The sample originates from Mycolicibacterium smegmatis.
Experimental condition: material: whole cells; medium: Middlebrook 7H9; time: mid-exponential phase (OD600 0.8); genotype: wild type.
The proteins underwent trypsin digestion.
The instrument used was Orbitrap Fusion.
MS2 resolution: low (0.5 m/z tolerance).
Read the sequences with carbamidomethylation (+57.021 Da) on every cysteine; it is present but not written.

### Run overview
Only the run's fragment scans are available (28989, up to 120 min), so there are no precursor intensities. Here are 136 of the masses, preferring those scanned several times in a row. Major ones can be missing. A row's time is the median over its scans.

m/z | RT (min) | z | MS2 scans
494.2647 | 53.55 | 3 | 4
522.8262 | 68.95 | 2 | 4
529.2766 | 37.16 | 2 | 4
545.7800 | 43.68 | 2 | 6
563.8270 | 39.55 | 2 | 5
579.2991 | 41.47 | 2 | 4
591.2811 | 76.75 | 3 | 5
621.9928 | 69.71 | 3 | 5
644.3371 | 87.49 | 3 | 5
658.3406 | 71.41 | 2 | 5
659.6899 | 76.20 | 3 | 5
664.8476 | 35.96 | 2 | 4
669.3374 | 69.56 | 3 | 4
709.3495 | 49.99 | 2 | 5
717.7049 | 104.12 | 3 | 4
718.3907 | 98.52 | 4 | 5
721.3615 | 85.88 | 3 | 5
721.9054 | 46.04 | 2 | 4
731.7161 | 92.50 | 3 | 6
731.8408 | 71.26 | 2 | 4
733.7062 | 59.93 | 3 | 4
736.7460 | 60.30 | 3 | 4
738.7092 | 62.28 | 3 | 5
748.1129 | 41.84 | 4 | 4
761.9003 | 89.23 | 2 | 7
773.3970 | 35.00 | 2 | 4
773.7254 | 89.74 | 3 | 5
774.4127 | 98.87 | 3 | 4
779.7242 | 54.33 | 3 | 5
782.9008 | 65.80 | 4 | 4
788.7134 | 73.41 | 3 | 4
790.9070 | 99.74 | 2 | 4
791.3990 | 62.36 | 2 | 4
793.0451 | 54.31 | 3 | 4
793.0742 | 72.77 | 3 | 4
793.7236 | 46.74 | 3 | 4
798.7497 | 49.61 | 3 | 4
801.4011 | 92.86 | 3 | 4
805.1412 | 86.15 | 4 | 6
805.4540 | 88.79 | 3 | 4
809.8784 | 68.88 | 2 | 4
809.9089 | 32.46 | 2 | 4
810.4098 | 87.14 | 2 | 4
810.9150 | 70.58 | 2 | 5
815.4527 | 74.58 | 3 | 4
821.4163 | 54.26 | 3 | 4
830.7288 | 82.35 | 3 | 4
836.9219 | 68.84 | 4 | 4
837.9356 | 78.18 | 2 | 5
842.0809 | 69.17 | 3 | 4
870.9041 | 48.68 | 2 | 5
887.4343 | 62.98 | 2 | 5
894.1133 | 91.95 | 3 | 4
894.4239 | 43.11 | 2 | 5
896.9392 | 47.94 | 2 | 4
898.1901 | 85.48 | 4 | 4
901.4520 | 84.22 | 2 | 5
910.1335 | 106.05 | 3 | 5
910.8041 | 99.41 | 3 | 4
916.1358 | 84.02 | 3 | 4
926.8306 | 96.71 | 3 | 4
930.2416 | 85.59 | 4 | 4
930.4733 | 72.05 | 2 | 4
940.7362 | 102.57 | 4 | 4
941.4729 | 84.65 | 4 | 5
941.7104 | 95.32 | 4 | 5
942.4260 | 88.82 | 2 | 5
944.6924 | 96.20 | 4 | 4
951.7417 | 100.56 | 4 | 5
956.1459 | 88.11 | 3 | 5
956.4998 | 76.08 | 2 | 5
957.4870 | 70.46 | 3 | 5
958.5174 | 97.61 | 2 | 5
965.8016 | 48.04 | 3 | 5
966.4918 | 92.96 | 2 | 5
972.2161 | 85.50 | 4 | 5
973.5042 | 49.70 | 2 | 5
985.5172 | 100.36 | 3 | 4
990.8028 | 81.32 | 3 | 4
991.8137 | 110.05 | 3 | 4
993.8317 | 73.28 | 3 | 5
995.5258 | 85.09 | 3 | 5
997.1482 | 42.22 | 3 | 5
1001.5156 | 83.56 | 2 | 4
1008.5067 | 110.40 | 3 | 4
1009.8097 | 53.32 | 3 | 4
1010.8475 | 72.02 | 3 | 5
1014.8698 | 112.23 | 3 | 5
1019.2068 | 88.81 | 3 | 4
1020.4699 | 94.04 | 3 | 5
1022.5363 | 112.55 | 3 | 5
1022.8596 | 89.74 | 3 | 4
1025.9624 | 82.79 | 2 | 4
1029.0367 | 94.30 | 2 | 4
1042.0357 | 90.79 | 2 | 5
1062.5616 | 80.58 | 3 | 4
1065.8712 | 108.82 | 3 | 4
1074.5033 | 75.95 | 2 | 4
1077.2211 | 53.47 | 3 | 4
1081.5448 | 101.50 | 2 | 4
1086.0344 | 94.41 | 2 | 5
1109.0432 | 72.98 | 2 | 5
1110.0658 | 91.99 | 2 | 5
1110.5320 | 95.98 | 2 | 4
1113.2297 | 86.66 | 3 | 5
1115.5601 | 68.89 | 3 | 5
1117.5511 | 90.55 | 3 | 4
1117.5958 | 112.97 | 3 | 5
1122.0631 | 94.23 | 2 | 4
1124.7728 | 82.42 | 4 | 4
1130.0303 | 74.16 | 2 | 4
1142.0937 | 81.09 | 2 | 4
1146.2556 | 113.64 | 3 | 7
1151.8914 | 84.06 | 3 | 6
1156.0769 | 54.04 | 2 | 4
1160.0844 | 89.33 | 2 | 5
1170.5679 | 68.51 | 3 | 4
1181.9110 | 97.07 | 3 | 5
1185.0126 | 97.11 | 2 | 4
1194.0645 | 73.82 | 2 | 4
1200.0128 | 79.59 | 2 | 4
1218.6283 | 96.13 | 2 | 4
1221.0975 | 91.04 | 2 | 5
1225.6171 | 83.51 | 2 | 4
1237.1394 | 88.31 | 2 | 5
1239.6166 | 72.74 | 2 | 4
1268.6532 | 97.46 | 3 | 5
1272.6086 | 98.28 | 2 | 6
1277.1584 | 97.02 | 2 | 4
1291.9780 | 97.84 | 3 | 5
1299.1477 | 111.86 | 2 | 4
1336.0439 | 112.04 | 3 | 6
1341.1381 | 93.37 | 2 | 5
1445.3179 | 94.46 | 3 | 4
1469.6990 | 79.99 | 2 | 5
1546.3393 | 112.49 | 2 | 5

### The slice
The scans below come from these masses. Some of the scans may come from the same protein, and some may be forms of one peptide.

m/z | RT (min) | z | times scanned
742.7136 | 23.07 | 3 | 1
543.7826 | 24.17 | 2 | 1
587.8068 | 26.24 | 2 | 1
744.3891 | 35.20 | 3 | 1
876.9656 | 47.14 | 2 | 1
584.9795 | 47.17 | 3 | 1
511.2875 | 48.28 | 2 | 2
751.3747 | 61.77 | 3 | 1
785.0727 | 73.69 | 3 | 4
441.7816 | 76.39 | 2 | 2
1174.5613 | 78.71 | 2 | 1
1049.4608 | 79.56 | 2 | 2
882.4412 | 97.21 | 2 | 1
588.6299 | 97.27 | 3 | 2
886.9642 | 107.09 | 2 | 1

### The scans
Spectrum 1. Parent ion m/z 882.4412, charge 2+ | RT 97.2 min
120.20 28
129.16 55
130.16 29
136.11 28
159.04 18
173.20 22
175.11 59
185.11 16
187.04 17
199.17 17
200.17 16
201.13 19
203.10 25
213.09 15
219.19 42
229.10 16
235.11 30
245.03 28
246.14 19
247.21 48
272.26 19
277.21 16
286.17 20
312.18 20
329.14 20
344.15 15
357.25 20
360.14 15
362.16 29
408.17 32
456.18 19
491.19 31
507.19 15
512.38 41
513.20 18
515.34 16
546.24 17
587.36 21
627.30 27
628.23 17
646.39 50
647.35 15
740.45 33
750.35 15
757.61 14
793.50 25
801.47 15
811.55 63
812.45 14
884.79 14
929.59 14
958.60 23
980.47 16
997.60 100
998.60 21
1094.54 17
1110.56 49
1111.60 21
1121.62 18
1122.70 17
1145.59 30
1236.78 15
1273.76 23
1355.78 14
Matched peaks: 175.11 = y1+ | 312.18 = y2+ | 512.38 = y4+ | 627.30 = y5+ | 740.45 = y6+ | 811.55 = y7+ | 997.60 = y8+ | 1110.56 = y9+ | 1273.76 = y10+ | 247.21 = b2+ | 362.16 = b3+ | 491.19 = b4+ | 793.50 = y7-H2O+ | 980.47 = y8-NH3+ | 229.10 = b2-H2O+ | 344.15 = b3-H2O+ | 219.19 = a2+ | 136.11 = immonium Y | 159.04 = immonium W | 513.20 = y4+ isotope | 812.45 = y7+ isotope | 998.60 = y8+ isotope | 1111.60 = y9+ isotope
First choice: FVDEYLWALDSLHR
ID confidence: firm
Next best: none
Protein: Mannitol dehydrogenase (MSMEI_5426, I7G880)

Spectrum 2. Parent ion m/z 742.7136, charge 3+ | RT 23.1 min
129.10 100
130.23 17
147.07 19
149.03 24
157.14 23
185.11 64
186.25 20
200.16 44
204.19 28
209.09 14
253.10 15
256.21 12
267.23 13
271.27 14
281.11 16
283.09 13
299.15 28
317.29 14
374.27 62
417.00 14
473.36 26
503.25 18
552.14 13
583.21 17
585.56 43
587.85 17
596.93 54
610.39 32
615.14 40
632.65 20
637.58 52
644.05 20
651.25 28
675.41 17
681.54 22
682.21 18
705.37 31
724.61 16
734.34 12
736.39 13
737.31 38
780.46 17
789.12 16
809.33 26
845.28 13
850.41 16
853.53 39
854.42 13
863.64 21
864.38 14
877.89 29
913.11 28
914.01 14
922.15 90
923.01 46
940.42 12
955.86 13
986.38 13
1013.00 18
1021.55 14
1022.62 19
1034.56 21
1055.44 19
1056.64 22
Matched peaks: 147.07 = y1+ | 204.19 = y2+ | 317.29 = y3+ | 374.27 = y4+ | 473.36 = y5+ | 610.39 = y6+ | 940.42 = y9+ | 1055.44 = y10+ | 596.93 = y11++ | 632.65 = y12++ | 724.61 = y14++ | 789.12 = y15++ | 853.53 = y16++ | 922.15 = y17++ | 615.14 = y17+++ | 1021.55 = y19++ | 705.37 = y20+++ | 185.11 = b2+ | 256.21 = b3+ | 1034.56 = b10+ | 644.05 = b12++ | 585.56 = b16+++ | 637.58 = b18+++ | 129.10 = y1-H2O+ | 157.14 = a2+
First choice: IAAKHEELAAHDQSDHVGLGK
ID confidence: firm
Next best: none
Protein: Macrolide-transport ATP-binding protein abc transporter (MSMEG_3768, A0QYS4)

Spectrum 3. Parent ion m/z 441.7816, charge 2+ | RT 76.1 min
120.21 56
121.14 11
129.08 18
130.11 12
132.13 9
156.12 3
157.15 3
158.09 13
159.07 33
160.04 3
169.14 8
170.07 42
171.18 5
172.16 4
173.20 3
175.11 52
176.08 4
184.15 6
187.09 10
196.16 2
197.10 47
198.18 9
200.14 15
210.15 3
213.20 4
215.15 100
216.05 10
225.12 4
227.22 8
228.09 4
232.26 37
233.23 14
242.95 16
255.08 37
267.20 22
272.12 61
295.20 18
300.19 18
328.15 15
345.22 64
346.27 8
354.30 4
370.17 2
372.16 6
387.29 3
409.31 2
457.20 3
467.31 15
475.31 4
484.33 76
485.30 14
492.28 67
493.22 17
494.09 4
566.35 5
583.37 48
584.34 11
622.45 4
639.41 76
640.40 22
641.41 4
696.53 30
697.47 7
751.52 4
Matched peaks: 175.11 = y1+ | 387.29 = y3+ | 484.33 = y4+ | 242.95 = y4++ | 583.37 = y5+ | 696.53 = y6+ | 300.19 = b2+ | 157.15 = y1-H2O+ | 158.09 = y1-NH3+ | 370.17 = y3-NH3+ | 467.31 = y4-NH3+ | 566.35 = y5-NH3+ | 272.12 = a2+ | 485.30 = y4+ isotope | 584.34 = y5+ isotope | 697.47 = y6+ isotope
First choice: WLVPVIR
ID confidence: firm
Next best: none
Protein: Mannitol dehydrogenase (MSMEI_5426, I7G880)

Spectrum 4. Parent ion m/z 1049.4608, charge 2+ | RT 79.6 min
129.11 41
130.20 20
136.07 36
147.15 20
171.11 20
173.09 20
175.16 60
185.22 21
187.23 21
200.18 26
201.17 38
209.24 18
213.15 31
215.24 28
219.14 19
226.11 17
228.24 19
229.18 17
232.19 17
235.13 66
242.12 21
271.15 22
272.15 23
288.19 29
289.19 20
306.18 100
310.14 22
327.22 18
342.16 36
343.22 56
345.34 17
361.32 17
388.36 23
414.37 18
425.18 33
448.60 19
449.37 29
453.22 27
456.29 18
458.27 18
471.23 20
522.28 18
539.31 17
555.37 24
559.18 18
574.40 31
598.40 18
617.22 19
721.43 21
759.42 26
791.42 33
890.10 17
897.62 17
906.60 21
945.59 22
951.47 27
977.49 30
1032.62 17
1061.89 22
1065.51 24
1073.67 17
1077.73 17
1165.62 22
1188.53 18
Matched peaks: 147.15 = y1+ | 343.22 = y3+ | 458.27 = y4+ | 791.42 = y7+ | 977.49 = y9+ | 235.13 = b2+ | 306.18 = b3+ | 453.22 = b4+ | 129.11 = y1-H2O+ | 228.24 = y2-H2O+ | 288.19 = b3-H2O+ | 425.18 = a4+ | 136.07 = immonium Y
First choice: SM[+15.9949]AFYASM[+15.9949]SIADGEFDPVK
ID confidence: firm
Next best: none
Protein: Acyl-CoA dehydrogenase domain protein (MSMEG_6512, A0R6D7)

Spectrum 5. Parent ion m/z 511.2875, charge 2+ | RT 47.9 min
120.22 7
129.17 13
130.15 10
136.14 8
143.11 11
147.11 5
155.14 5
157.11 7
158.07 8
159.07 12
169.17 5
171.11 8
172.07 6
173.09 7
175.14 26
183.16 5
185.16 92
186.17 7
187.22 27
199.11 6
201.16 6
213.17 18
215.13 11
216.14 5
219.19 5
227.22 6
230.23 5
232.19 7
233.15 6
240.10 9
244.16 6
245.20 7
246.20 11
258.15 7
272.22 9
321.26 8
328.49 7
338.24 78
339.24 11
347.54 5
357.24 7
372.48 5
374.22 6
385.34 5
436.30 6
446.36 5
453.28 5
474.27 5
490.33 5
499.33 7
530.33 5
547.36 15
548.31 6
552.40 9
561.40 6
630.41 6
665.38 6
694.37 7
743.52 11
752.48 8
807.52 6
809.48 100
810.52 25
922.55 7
Matched peaks: 175.14 = y1+ | 338.24 = y2+ | 453.28 = y3+ | 552.40 = y4+ | 665.38 = y5+ | 752.48 = y6+ | 809.48 = y7+ | 922.55 = y8+ | 213.17 = b2+ | 357.24 = b4+ | 157.11 = y1-H2O+ | 158.07 = y1-NH3+ | 321.26 = y2-NH3+ | 436.30 = y3-NH3+ | 185.16 = a2+ | 136.14 = immonium Y | 810.52 = y7+ isotope
First choice: VIGSIVDYR
ID confidence: firm
Next best: none
Protein: Mannitol dehydrogenase (MSMEI_5426, I7G880)

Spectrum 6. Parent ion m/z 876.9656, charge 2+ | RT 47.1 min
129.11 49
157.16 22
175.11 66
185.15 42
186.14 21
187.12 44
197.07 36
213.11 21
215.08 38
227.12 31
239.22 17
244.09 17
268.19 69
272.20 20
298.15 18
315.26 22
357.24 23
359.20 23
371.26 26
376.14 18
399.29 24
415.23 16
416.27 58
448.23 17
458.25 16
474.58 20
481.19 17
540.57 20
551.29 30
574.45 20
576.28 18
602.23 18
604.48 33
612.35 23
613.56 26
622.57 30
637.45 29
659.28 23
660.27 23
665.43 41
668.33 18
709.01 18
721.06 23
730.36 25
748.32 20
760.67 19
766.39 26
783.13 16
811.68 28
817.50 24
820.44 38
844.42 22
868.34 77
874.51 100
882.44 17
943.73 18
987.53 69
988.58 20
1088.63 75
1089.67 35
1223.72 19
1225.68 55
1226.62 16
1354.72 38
Matched peaks: 175.11 = y1+ | 416.27 = y3+ | 659.28 = y5+ | 730.36 = y6+ | 817.50 = y7+ | 874.51 = y8+ | 987.53 = y9+ | 1088.63 = y10+ | 1225.68 = y11+ | 613.56 = y11++ | 1354.72 = y12+ | 820.44 = y15++ | 215.08 = b2+ | 399.29 = b4+ | 665.43 = b6+ | 766.39 = b7+ | 157.16 = y1-H2O+ | 197.07 = b2-H2O+ | 268.19 = b3-H2O+ | 187.12 = a2+ | 371.26 = a4+ | 637.45 = a6+ | 868.34 = p-H2O++ | 988.58 = y9+ isotope | 1089.67 = y10+ isotope | 1226.62 = y11+ isotope
First choice: LTAIEHTLGSAQDQLR
ID confidence: firm
Next best: none
Protein: Acyl-CoA dehydrogenase domain protein (MSMEG_6512, A0R6D7)

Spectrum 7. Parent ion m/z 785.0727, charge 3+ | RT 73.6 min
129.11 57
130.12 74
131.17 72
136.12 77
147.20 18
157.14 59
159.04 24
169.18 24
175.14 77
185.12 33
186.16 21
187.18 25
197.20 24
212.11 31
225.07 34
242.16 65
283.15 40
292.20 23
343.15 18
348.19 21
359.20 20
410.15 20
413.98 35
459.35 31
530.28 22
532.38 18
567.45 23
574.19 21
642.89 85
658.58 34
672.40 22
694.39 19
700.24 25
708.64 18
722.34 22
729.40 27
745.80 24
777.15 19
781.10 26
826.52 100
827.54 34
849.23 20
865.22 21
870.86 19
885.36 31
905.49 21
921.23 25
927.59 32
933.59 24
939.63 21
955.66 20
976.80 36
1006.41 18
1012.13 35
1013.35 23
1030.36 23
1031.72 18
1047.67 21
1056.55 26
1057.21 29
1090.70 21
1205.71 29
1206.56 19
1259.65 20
Matched peaks: 175.14 = y1+ | 530.28 = y4+ | 729.40 = y6+ | 826.52 = y7+ | 413.98 = y7++ | 927.59 = y8+ | 1090.70 = y9+ | 1205.71 = y10+ | 955.66 = y16++ | 1006.41 = y17++ | 1056.55 = y18++ | 242.16 = b2+ | 343.15 = b3+ | 157.14 = y1-H2O+ | 1047.67 = y18-H2O++ | 658.58 = y5+ or y11-H2O++ | 136.12 = immonium Y | 827.54 = y7+ isotope | 1206.56 = y10+ isotope
First choice: LQTTYQIDGKDYTPAQLLER
ID confidence: firm
Next best: none
Protein: Macrolide-transport ATP-binding protein abc transporter (MSMEG_3768, A0QYS4)

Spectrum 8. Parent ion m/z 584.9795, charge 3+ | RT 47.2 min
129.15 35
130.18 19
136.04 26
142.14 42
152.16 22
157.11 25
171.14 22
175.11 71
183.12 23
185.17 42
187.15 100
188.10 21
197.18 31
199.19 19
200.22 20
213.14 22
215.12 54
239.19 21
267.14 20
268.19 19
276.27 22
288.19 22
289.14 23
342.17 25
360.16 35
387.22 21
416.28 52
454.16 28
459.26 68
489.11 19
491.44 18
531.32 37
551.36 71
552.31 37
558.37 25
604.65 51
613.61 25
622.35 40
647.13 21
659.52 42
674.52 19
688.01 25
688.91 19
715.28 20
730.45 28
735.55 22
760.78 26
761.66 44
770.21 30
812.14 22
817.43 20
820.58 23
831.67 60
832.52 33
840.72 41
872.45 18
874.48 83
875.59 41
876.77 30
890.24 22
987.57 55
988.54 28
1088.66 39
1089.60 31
Same neutral mass as scan 6, in a different charge state and at about the same time. Shared peaks include scan 6's y5+, y6+, y7+, y8+, y9+, y10+, y11++ and y15++.
Matched peaks: 175.11 = y1+ | 288.19 = y2+ | 416.28 = y3+ | 531.32 = y4+ | 659.52 = y5+ | 730.45 = y6+ | 817.43 = y7+ | 874.48 = y8+ | 987.57 = y9+ | 1088.66 = y10+ | 613.61 = y11++ | 770.21 = y14++ | 820.58 = y15++ | 215.12 = b2+ | 157.11 = y1-H2O+ | 197.18 = b2-H2O+ | 187.15 = a2+ | 875.59 = y8+ isotope | 988.54 = y9+ isotope | 1089.60 = y10+ isotope
First choice: LTAIEHTLGSAQDQLR
ID confidence: firm
Next best: none
Protein: Acyl-CoA dehydrogenase domain protein (MSMEG_6512, A0R6D7)

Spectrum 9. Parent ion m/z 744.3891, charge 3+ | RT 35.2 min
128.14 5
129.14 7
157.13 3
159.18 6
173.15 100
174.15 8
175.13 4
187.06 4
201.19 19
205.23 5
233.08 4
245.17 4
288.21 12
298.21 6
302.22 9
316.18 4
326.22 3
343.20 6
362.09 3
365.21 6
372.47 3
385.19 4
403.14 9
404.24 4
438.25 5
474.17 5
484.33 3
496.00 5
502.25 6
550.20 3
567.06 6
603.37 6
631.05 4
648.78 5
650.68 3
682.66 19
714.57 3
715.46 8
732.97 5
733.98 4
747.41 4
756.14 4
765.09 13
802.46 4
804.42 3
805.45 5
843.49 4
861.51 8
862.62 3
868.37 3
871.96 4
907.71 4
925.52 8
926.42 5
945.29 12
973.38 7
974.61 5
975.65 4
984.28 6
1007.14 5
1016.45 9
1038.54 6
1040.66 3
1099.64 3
Matched peaks: 288.21 = y2+ | 802.46 = y8+ | 1099.64 = y11+ | 945.29 = y19++ | 682.66 = y20+++ | 187.06 = b2+ | 343.20 = b3+ | 861.51 = b8+ | 567.06 = b11++ | 715.46 = b14++ | 157.13 = y1-H2O+ | 747.41 = b7-NH3+ | 843.49 = b8-H2O+ | 159.18 = a2+ | 862.62 = b8+ isotope
First choice: ADRPAPRPEAAPAEGLSGAELR
ID confidence: firm
Next best: none
Protein: Macrolide-transport ATP-binding protein abc transporter (MSMEG_3768, A0QYS4)

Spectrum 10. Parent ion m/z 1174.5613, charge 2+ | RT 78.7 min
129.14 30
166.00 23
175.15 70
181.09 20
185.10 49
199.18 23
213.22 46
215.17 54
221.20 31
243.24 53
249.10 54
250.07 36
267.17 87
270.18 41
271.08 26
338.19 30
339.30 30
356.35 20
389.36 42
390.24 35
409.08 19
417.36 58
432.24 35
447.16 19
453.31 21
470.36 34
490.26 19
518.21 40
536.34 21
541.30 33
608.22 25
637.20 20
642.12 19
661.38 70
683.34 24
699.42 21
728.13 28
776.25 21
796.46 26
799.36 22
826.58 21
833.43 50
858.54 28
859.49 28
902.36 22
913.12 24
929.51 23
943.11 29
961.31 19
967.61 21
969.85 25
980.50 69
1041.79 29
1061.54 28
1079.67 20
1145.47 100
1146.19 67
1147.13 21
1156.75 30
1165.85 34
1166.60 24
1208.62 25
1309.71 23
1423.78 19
Matched peaks: 175.15 = y1+ | 390.24 = y3+ | 661.38 = y6+ | 833.43 = y8+ | 980.50 = y9+ | 1079.67 = y10+ | 1208.62 = y11+ | 1309.71 = y12+ | 1423.78 = y13+ | 1041.79 = y19++ | 267.17 = b2+ | 536.34 = b5+ | 683.34 = b6+ | 796.46 = b7+ | 1061.54 = y10-H2O+ | 249.10 = b2-H2O+ | 447.16 = b4-H2O+ | 518.21 = b5-H2O+ | 1165.85 = p-H2O++
First choice: EHPTAFIENTEVFGDLASSQR
ID confidence: firm
Next best: none
Protein: Mannitol dehydrogenase (MSMEI_5426, I7G880)

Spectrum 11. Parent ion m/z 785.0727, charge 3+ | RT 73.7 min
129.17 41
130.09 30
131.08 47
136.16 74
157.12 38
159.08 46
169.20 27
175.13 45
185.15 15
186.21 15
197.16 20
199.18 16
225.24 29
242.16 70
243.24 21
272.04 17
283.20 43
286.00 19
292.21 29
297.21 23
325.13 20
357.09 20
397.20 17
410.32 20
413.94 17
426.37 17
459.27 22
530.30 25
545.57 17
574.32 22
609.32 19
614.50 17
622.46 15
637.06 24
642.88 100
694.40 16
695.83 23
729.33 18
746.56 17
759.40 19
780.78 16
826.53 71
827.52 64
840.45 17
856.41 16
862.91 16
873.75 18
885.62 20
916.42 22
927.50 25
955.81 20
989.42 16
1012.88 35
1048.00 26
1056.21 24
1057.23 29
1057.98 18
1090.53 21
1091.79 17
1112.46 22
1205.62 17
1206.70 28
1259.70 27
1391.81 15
The same precursor as scan 7 and at about the same time. The peaks in common include scan 7's y1+, y4+, y6+, y7+, y7++, y8+, y10+ and y16++.
Matched peaks: 175.13 = y1+ | 530.30 = y4+ | 729.33 = y6+ | 826.53 = y7+ | 413.94 = y7++ | 927.50 = y8+ | 1205.62 = y10+ | 695.83 = y12++ | 955.81 = y16++ | 242.16 = b2+ | 157.12 = y1-H2O+ | 325.13 = b3-H2O+ | 1090.53 = y9+ or b19++ | 136.16 = immonium Y
First choice: LQTTYQIDGKDYTPAQLLER
ID confidence: firm
Next best: none
Protein: Macrolide-transport ATP-binding protein abc transporter (MSMEG_3768, A0QYS4)

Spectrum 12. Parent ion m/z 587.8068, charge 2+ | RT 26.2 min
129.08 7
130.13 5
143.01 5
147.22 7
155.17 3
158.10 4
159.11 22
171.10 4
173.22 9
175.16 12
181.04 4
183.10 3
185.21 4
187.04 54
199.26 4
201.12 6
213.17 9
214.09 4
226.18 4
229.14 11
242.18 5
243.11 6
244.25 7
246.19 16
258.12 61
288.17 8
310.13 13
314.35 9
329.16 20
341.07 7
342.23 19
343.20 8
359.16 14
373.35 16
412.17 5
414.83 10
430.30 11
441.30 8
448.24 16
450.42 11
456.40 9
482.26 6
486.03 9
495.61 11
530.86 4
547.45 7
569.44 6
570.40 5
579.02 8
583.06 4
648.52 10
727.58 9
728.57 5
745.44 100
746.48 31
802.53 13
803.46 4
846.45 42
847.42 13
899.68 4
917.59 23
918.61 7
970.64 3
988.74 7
Matched peaks: 175.16 = y1+ | 448.24 = y4+ | 547.45 = y5+ | 648.52 = y6+ | 745.44 = y7+ | 373.35 = y7++ | 846.45 = y8+ | 917.59 = y9+ | 187.04 = b2+ | 258.12 = b3+ | 329.16 = b4+ | 158.10 = y1-NH3+ | 970.64 = y10-H2O+ | 412.17 = b5-H2O+ | 159.11 = a2+ | 430.30 = b5+ or y4-H2O+ | 746.48 = y7+ isotope | 847.42 = y8+ isotope | 918.61 = y9+ isotope
First choice: DAAATPTVTATR
ID confidence: firm
Next best: none
Protein: Acyl-CoA dehydrogenase domain protein (MSMEG_6512, A0R6D7)

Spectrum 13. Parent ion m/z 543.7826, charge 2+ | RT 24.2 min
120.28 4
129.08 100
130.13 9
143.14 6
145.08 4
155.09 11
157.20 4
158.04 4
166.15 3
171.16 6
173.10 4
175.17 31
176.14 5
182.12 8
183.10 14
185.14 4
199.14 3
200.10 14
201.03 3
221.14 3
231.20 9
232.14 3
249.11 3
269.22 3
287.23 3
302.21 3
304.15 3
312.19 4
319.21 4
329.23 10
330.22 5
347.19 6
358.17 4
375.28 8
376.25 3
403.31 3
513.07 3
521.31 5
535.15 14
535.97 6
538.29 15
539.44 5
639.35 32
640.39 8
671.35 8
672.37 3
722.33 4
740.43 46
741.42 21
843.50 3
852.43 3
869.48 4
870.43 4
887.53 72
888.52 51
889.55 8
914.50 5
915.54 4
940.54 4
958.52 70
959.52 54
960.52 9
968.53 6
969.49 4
Matched peaks: 175.17 = y1+ | 304.15 = y2+ | 375.28 = y3+ | 538.29 = y4+ | 639.35 = y5+ | 740.43 = y6+ | 887.53 = y7+ | 958.52 = y8+ | 200.10 = b2+ | 347.19 = b3+ | 157.20 = y1-H2O+ | 158.04 = y1-NH3+ | 287.23 = y2-NH3+ | 358.17 = y3-NH3+ | 722.33 = y6-H2O+ | 869.48 = y7-H2O+ | 870.43 = y7-NH3+ | 940.54 = y8-H2O+ | 182.12 = b2-H2O+ | 183.10 = b2-NH3+ | 329.23 = b3-H2O+ | 319.21 = a3+ | 535.15 = p-H2O++ | 539.44 = y4+ isotope | 640.39 = y5+ isotope | 741.42 = y6+ isotope | 888.52 = y7+ isotope | 959.52 = y8+ isotope
First choice: KAFTTYAER
ID confidence: firm
Next best: none
Protein: Mannitol dehydrogenase (MSMEI_5426, I7G880)

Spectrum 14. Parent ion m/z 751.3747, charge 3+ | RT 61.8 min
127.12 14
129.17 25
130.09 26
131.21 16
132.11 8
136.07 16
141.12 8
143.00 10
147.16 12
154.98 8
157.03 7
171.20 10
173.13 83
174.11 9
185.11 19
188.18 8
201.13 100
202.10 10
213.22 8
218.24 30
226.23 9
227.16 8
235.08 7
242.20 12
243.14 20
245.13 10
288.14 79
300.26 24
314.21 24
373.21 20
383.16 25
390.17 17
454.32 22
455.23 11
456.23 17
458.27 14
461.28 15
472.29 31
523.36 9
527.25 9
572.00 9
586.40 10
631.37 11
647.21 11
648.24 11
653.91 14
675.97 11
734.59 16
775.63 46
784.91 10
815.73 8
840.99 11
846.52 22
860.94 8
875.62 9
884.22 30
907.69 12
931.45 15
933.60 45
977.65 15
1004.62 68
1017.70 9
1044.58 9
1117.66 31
Matched peaks: 147.16 = y1+ | 218.24 = y2+ | 390.17 = y4+ | 461.28 = y5+ | 647.21 = y6+ | 734.59 = y13++ | 884.22 = y16++ | 201.13 = b2+ | 300.26 = b3+ | 129.17 = y1-H2O+ | 130.09 = y1-NH3+ | 373.21 = y4-NH3+ | 1044.58 = b19-H2O++ | 173.13 = a2+
First choice: TVVWSLVGDRPEHEWAGDAK
ID confidence: firm
Next best: none
Protein: Macrolide-transport ATP-binding protein abc transporter (MSMEG_3768, A0QYS4)

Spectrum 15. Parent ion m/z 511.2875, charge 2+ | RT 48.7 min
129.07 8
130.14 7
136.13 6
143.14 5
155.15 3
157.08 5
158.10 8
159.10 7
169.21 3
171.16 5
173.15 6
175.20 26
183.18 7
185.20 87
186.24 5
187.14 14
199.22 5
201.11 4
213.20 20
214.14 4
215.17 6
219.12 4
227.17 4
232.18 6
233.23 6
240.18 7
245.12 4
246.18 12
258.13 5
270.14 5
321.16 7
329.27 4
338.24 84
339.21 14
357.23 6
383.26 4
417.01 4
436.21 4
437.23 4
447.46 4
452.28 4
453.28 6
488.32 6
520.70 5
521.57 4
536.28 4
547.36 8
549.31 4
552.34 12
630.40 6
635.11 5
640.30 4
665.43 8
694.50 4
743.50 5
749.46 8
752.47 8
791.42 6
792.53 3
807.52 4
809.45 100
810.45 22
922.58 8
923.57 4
Same precursor as scan 5. Shared peaks include that scan's y1+, y2+, y3+, y4+, y5+, y6+, y7+ and y8+.
Matched peaks: 175.20 = y1+ | 338.24 = y2+ | 453.28 = y3+ | 552.34 = y4+ | 665.43 = y5+ | 752.47 = y6+ | 809.45 = y7+ | 922.58 = y8+ | 213.20 = b2+ | 270.14 = b3+ | 357.23 = b4+ | 158.10 = y1-NH3+ | 436.21 = y3-NH3+ | 791.42 = y7-H2O+ | 452.28 = b5-H2O+ | 185.20 = a2+ | 329.27 = a4+ | 136.13 = immonium Y | 810.45 = y7+ isotope | 923.57 = y8+ isotope
First choice: VIGSIVDYR
ID confidence: firm
Next best: none
Protein: Mannitol dehydrogenase (MSMEI_5426, I7G880)

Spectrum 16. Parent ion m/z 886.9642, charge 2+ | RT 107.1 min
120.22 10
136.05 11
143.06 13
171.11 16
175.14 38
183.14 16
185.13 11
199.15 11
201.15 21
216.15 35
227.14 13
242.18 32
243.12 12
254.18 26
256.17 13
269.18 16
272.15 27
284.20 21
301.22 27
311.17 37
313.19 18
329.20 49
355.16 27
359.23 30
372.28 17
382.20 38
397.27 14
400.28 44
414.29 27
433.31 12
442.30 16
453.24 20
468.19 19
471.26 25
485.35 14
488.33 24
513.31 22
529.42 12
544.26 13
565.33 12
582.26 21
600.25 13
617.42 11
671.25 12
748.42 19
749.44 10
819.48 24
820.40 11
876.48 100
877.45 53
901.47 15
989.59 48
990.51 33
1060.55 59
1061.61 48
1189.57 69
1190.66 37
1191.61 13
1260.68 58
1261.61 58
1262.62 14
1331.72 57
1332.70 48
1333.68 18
Matched peaks: 175.14 = y1+ | 359.23 = y3+ | 488.33 = y4+ | 617.42 = y5+ | 748.42 = y6+ | 819.48 = y7+ | 876.48 = y8+ | 989.59 = y9+ | 1060.55 = y10+ | 1189.57 = y11+ | 1260.68 = y12+ | 1331.72 = y13+ | 201.15 = b2+ | 272.15 = b3+ | 329.20 = b4+ | 442.30 = b5+ | 513.31 = b6+ | 471.26 = y4-NH3+ | 600.25 = y5-NH3+ | 183.14 = b2-H2O+ | 254.18 = b3-H2O+ | 311.17 = b4-H2O+ | 301.22 = a4+ | 414.29 = a5+ | 485.35 = a6+ | 749.44 = y6+ isotope | 820.40 = y7+ isotope | 877.45 = y8+ isotope | 990.51 = y9+ isotope | 1061.61 = y10+ isotope | 1190.66 = y11+ isotope | 1261.61 = y12+ isotope | 1332.70 = y13+ isotope
First choice: ISAGLAAEALGAMEEALR
ID confidence: firm
Next best: none
Protein: Acyl-CoA dehydrogenase domain protein (MSMEG_6512, A0R6D7)

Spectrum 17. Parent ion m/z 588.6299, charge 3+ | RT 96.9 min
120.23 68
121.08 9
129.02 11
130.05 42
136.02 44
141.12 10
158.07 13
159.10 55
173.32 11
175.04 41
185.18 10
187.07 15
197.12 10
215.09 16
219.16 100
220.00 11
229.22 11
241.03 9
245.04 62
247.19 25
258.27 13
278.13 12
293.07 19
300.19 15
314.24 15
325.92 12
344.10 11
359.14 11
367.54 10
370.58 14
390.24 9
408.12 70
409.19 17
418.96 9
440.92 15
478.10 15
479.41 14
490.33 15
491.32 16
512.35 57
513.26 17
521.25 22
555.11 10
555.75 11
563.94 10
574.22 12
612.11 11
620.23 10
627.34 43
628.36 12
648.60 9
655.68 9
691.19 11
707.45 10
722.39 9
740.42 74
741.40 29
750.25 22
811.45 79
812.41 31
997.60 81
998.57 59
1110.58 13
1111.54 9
Same neutral mass as scan 1, at another charge and at about the same time. Shared peaks include that scan's b4+, y1+, y4+, y5+, y6+, y7+, y8+ and y9+.
Matched peaks: 175.04 = y1+ | 512.35 = y4+ | 627.34 = y5+ | 314.24 = y5++ | 740.42 = y6+ | 811.45 = y7+ | 997.60 = y8+ | 1110.58 = y9+ | 555.75 = y9++ | 247.19 = b2+ | 491.32 = b4+ | 722.39 = y6-H2O+ | 490.33 = y8-H2O++ | 229.22 = b2-H2O+ | 344.10 = b3-H2O+ | 219.16 = a2+ | 120.23 = immonium F | 136.02 = immonium Y | 159.10 = immonium W | 513.26 = y4+ isotope | 628.36 = y5+ isotope | 741.40 = y6+ isotope | 812.41 = y7+ isotope | 998.57 = y8+ isotope | 1111.54 = y9+ isotope
First choice: FVDEYLWALDSLHR
ID confidence: firm
Next best: none
Protein: Mannitol dehydrogenase (MSMEI_5426, I7G880)

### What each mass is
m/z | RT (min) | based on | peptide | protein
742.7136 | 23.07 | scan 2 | IAAKHEELAAHDQSDHVGLGK | Macrolide-transport ATP-binding protein abc transporter (A0QYS4)
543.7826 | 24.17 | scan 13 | KAFTTYAER | Mannitol dehydrogenase (I7G880)
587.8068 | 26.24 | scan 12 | DAAATPTVTATR | Acyl-CoA dehydrogenase domain protein (A0R6D7)
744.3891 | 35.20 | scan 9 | ADRPAPRPEAAPAEGLSGAELR | Macrolide-transport ATP-binding protein abc transporter (A0QYS4)
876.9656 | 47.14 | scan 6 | LTAIEHTLGSAQDQLR | Acyl-CoA dehydrogenase domain protein (A0R6D7)
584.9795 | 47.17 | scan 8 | LTAIEHTLGSAQDQLR | Acyl-CoA dehydrogenase domain protein (A0R6D7)
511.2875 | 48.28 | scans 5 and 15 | VIGSIVDYR | Mannitol dehydrogenase (I7G880)
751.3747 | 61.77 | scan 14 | TVVWSLVGDRPEHEWAGDAK | Macrolide-transport ATP-binding protein abc transporter (A0QYS4)
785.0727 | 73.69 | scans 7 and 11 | LQTTYQIDGKDYTPAQLLER | Macrolide-transport ATP-binding protein abc transporter (A0QYS4)
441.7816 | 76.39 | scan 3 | WLVPVIR | Mannitol dehydrogenase (I7G880)
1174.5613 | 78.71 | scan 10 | EHPTAFIENTEVFGDLASSQR | Mannitol dehydrogenase (I7G880)
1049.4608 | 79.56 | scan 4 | SM[+15.9949]AFYASM[+15.9949]SIADGEFDPVK | Acyl-CoA dehydrogenase domain protein (A0R6D7)
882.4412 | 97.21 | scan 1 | FVDEYLWALDSLHR | Mannitol dehydrogenase (I7G880)
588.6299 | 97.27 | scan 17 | FVDEYLWALDSLHR | Mannitol dehydrogenase (I7G880)
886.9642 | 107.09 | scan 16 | ISAGLAAEALGAMEEALR | Acyl-CoA dehydrogenase domain protein (A0R6D7)

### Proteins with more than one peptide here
- Scans 1, 3, 5, 10, 13, 15 and 17: 5 peptides of Mannitol dehydrogenase (MSMEI_5426, I7G880). These scans cover residues 121-129, 205-213, 389-395 and 447-481 of its 493 residues.
- Scans 2, 7, 9, 11 and 14: 4 peptides of Macrolide-transport ATP-binding protein abc transporter (MSMEG_3768, A0QYS4). These scans cover residues 83-102, 376-395, 502-523 and 543-563 of its 590 residues.
- Scans 4, 6, 8, 12 and 16: 4 peptides of Acyl-CoA dehydrogenase domain protein (MSMEG_6512, A0R6D7). These scans cover residues 126-137, 226-243, 281-299 and 340-355 of its 369 residues.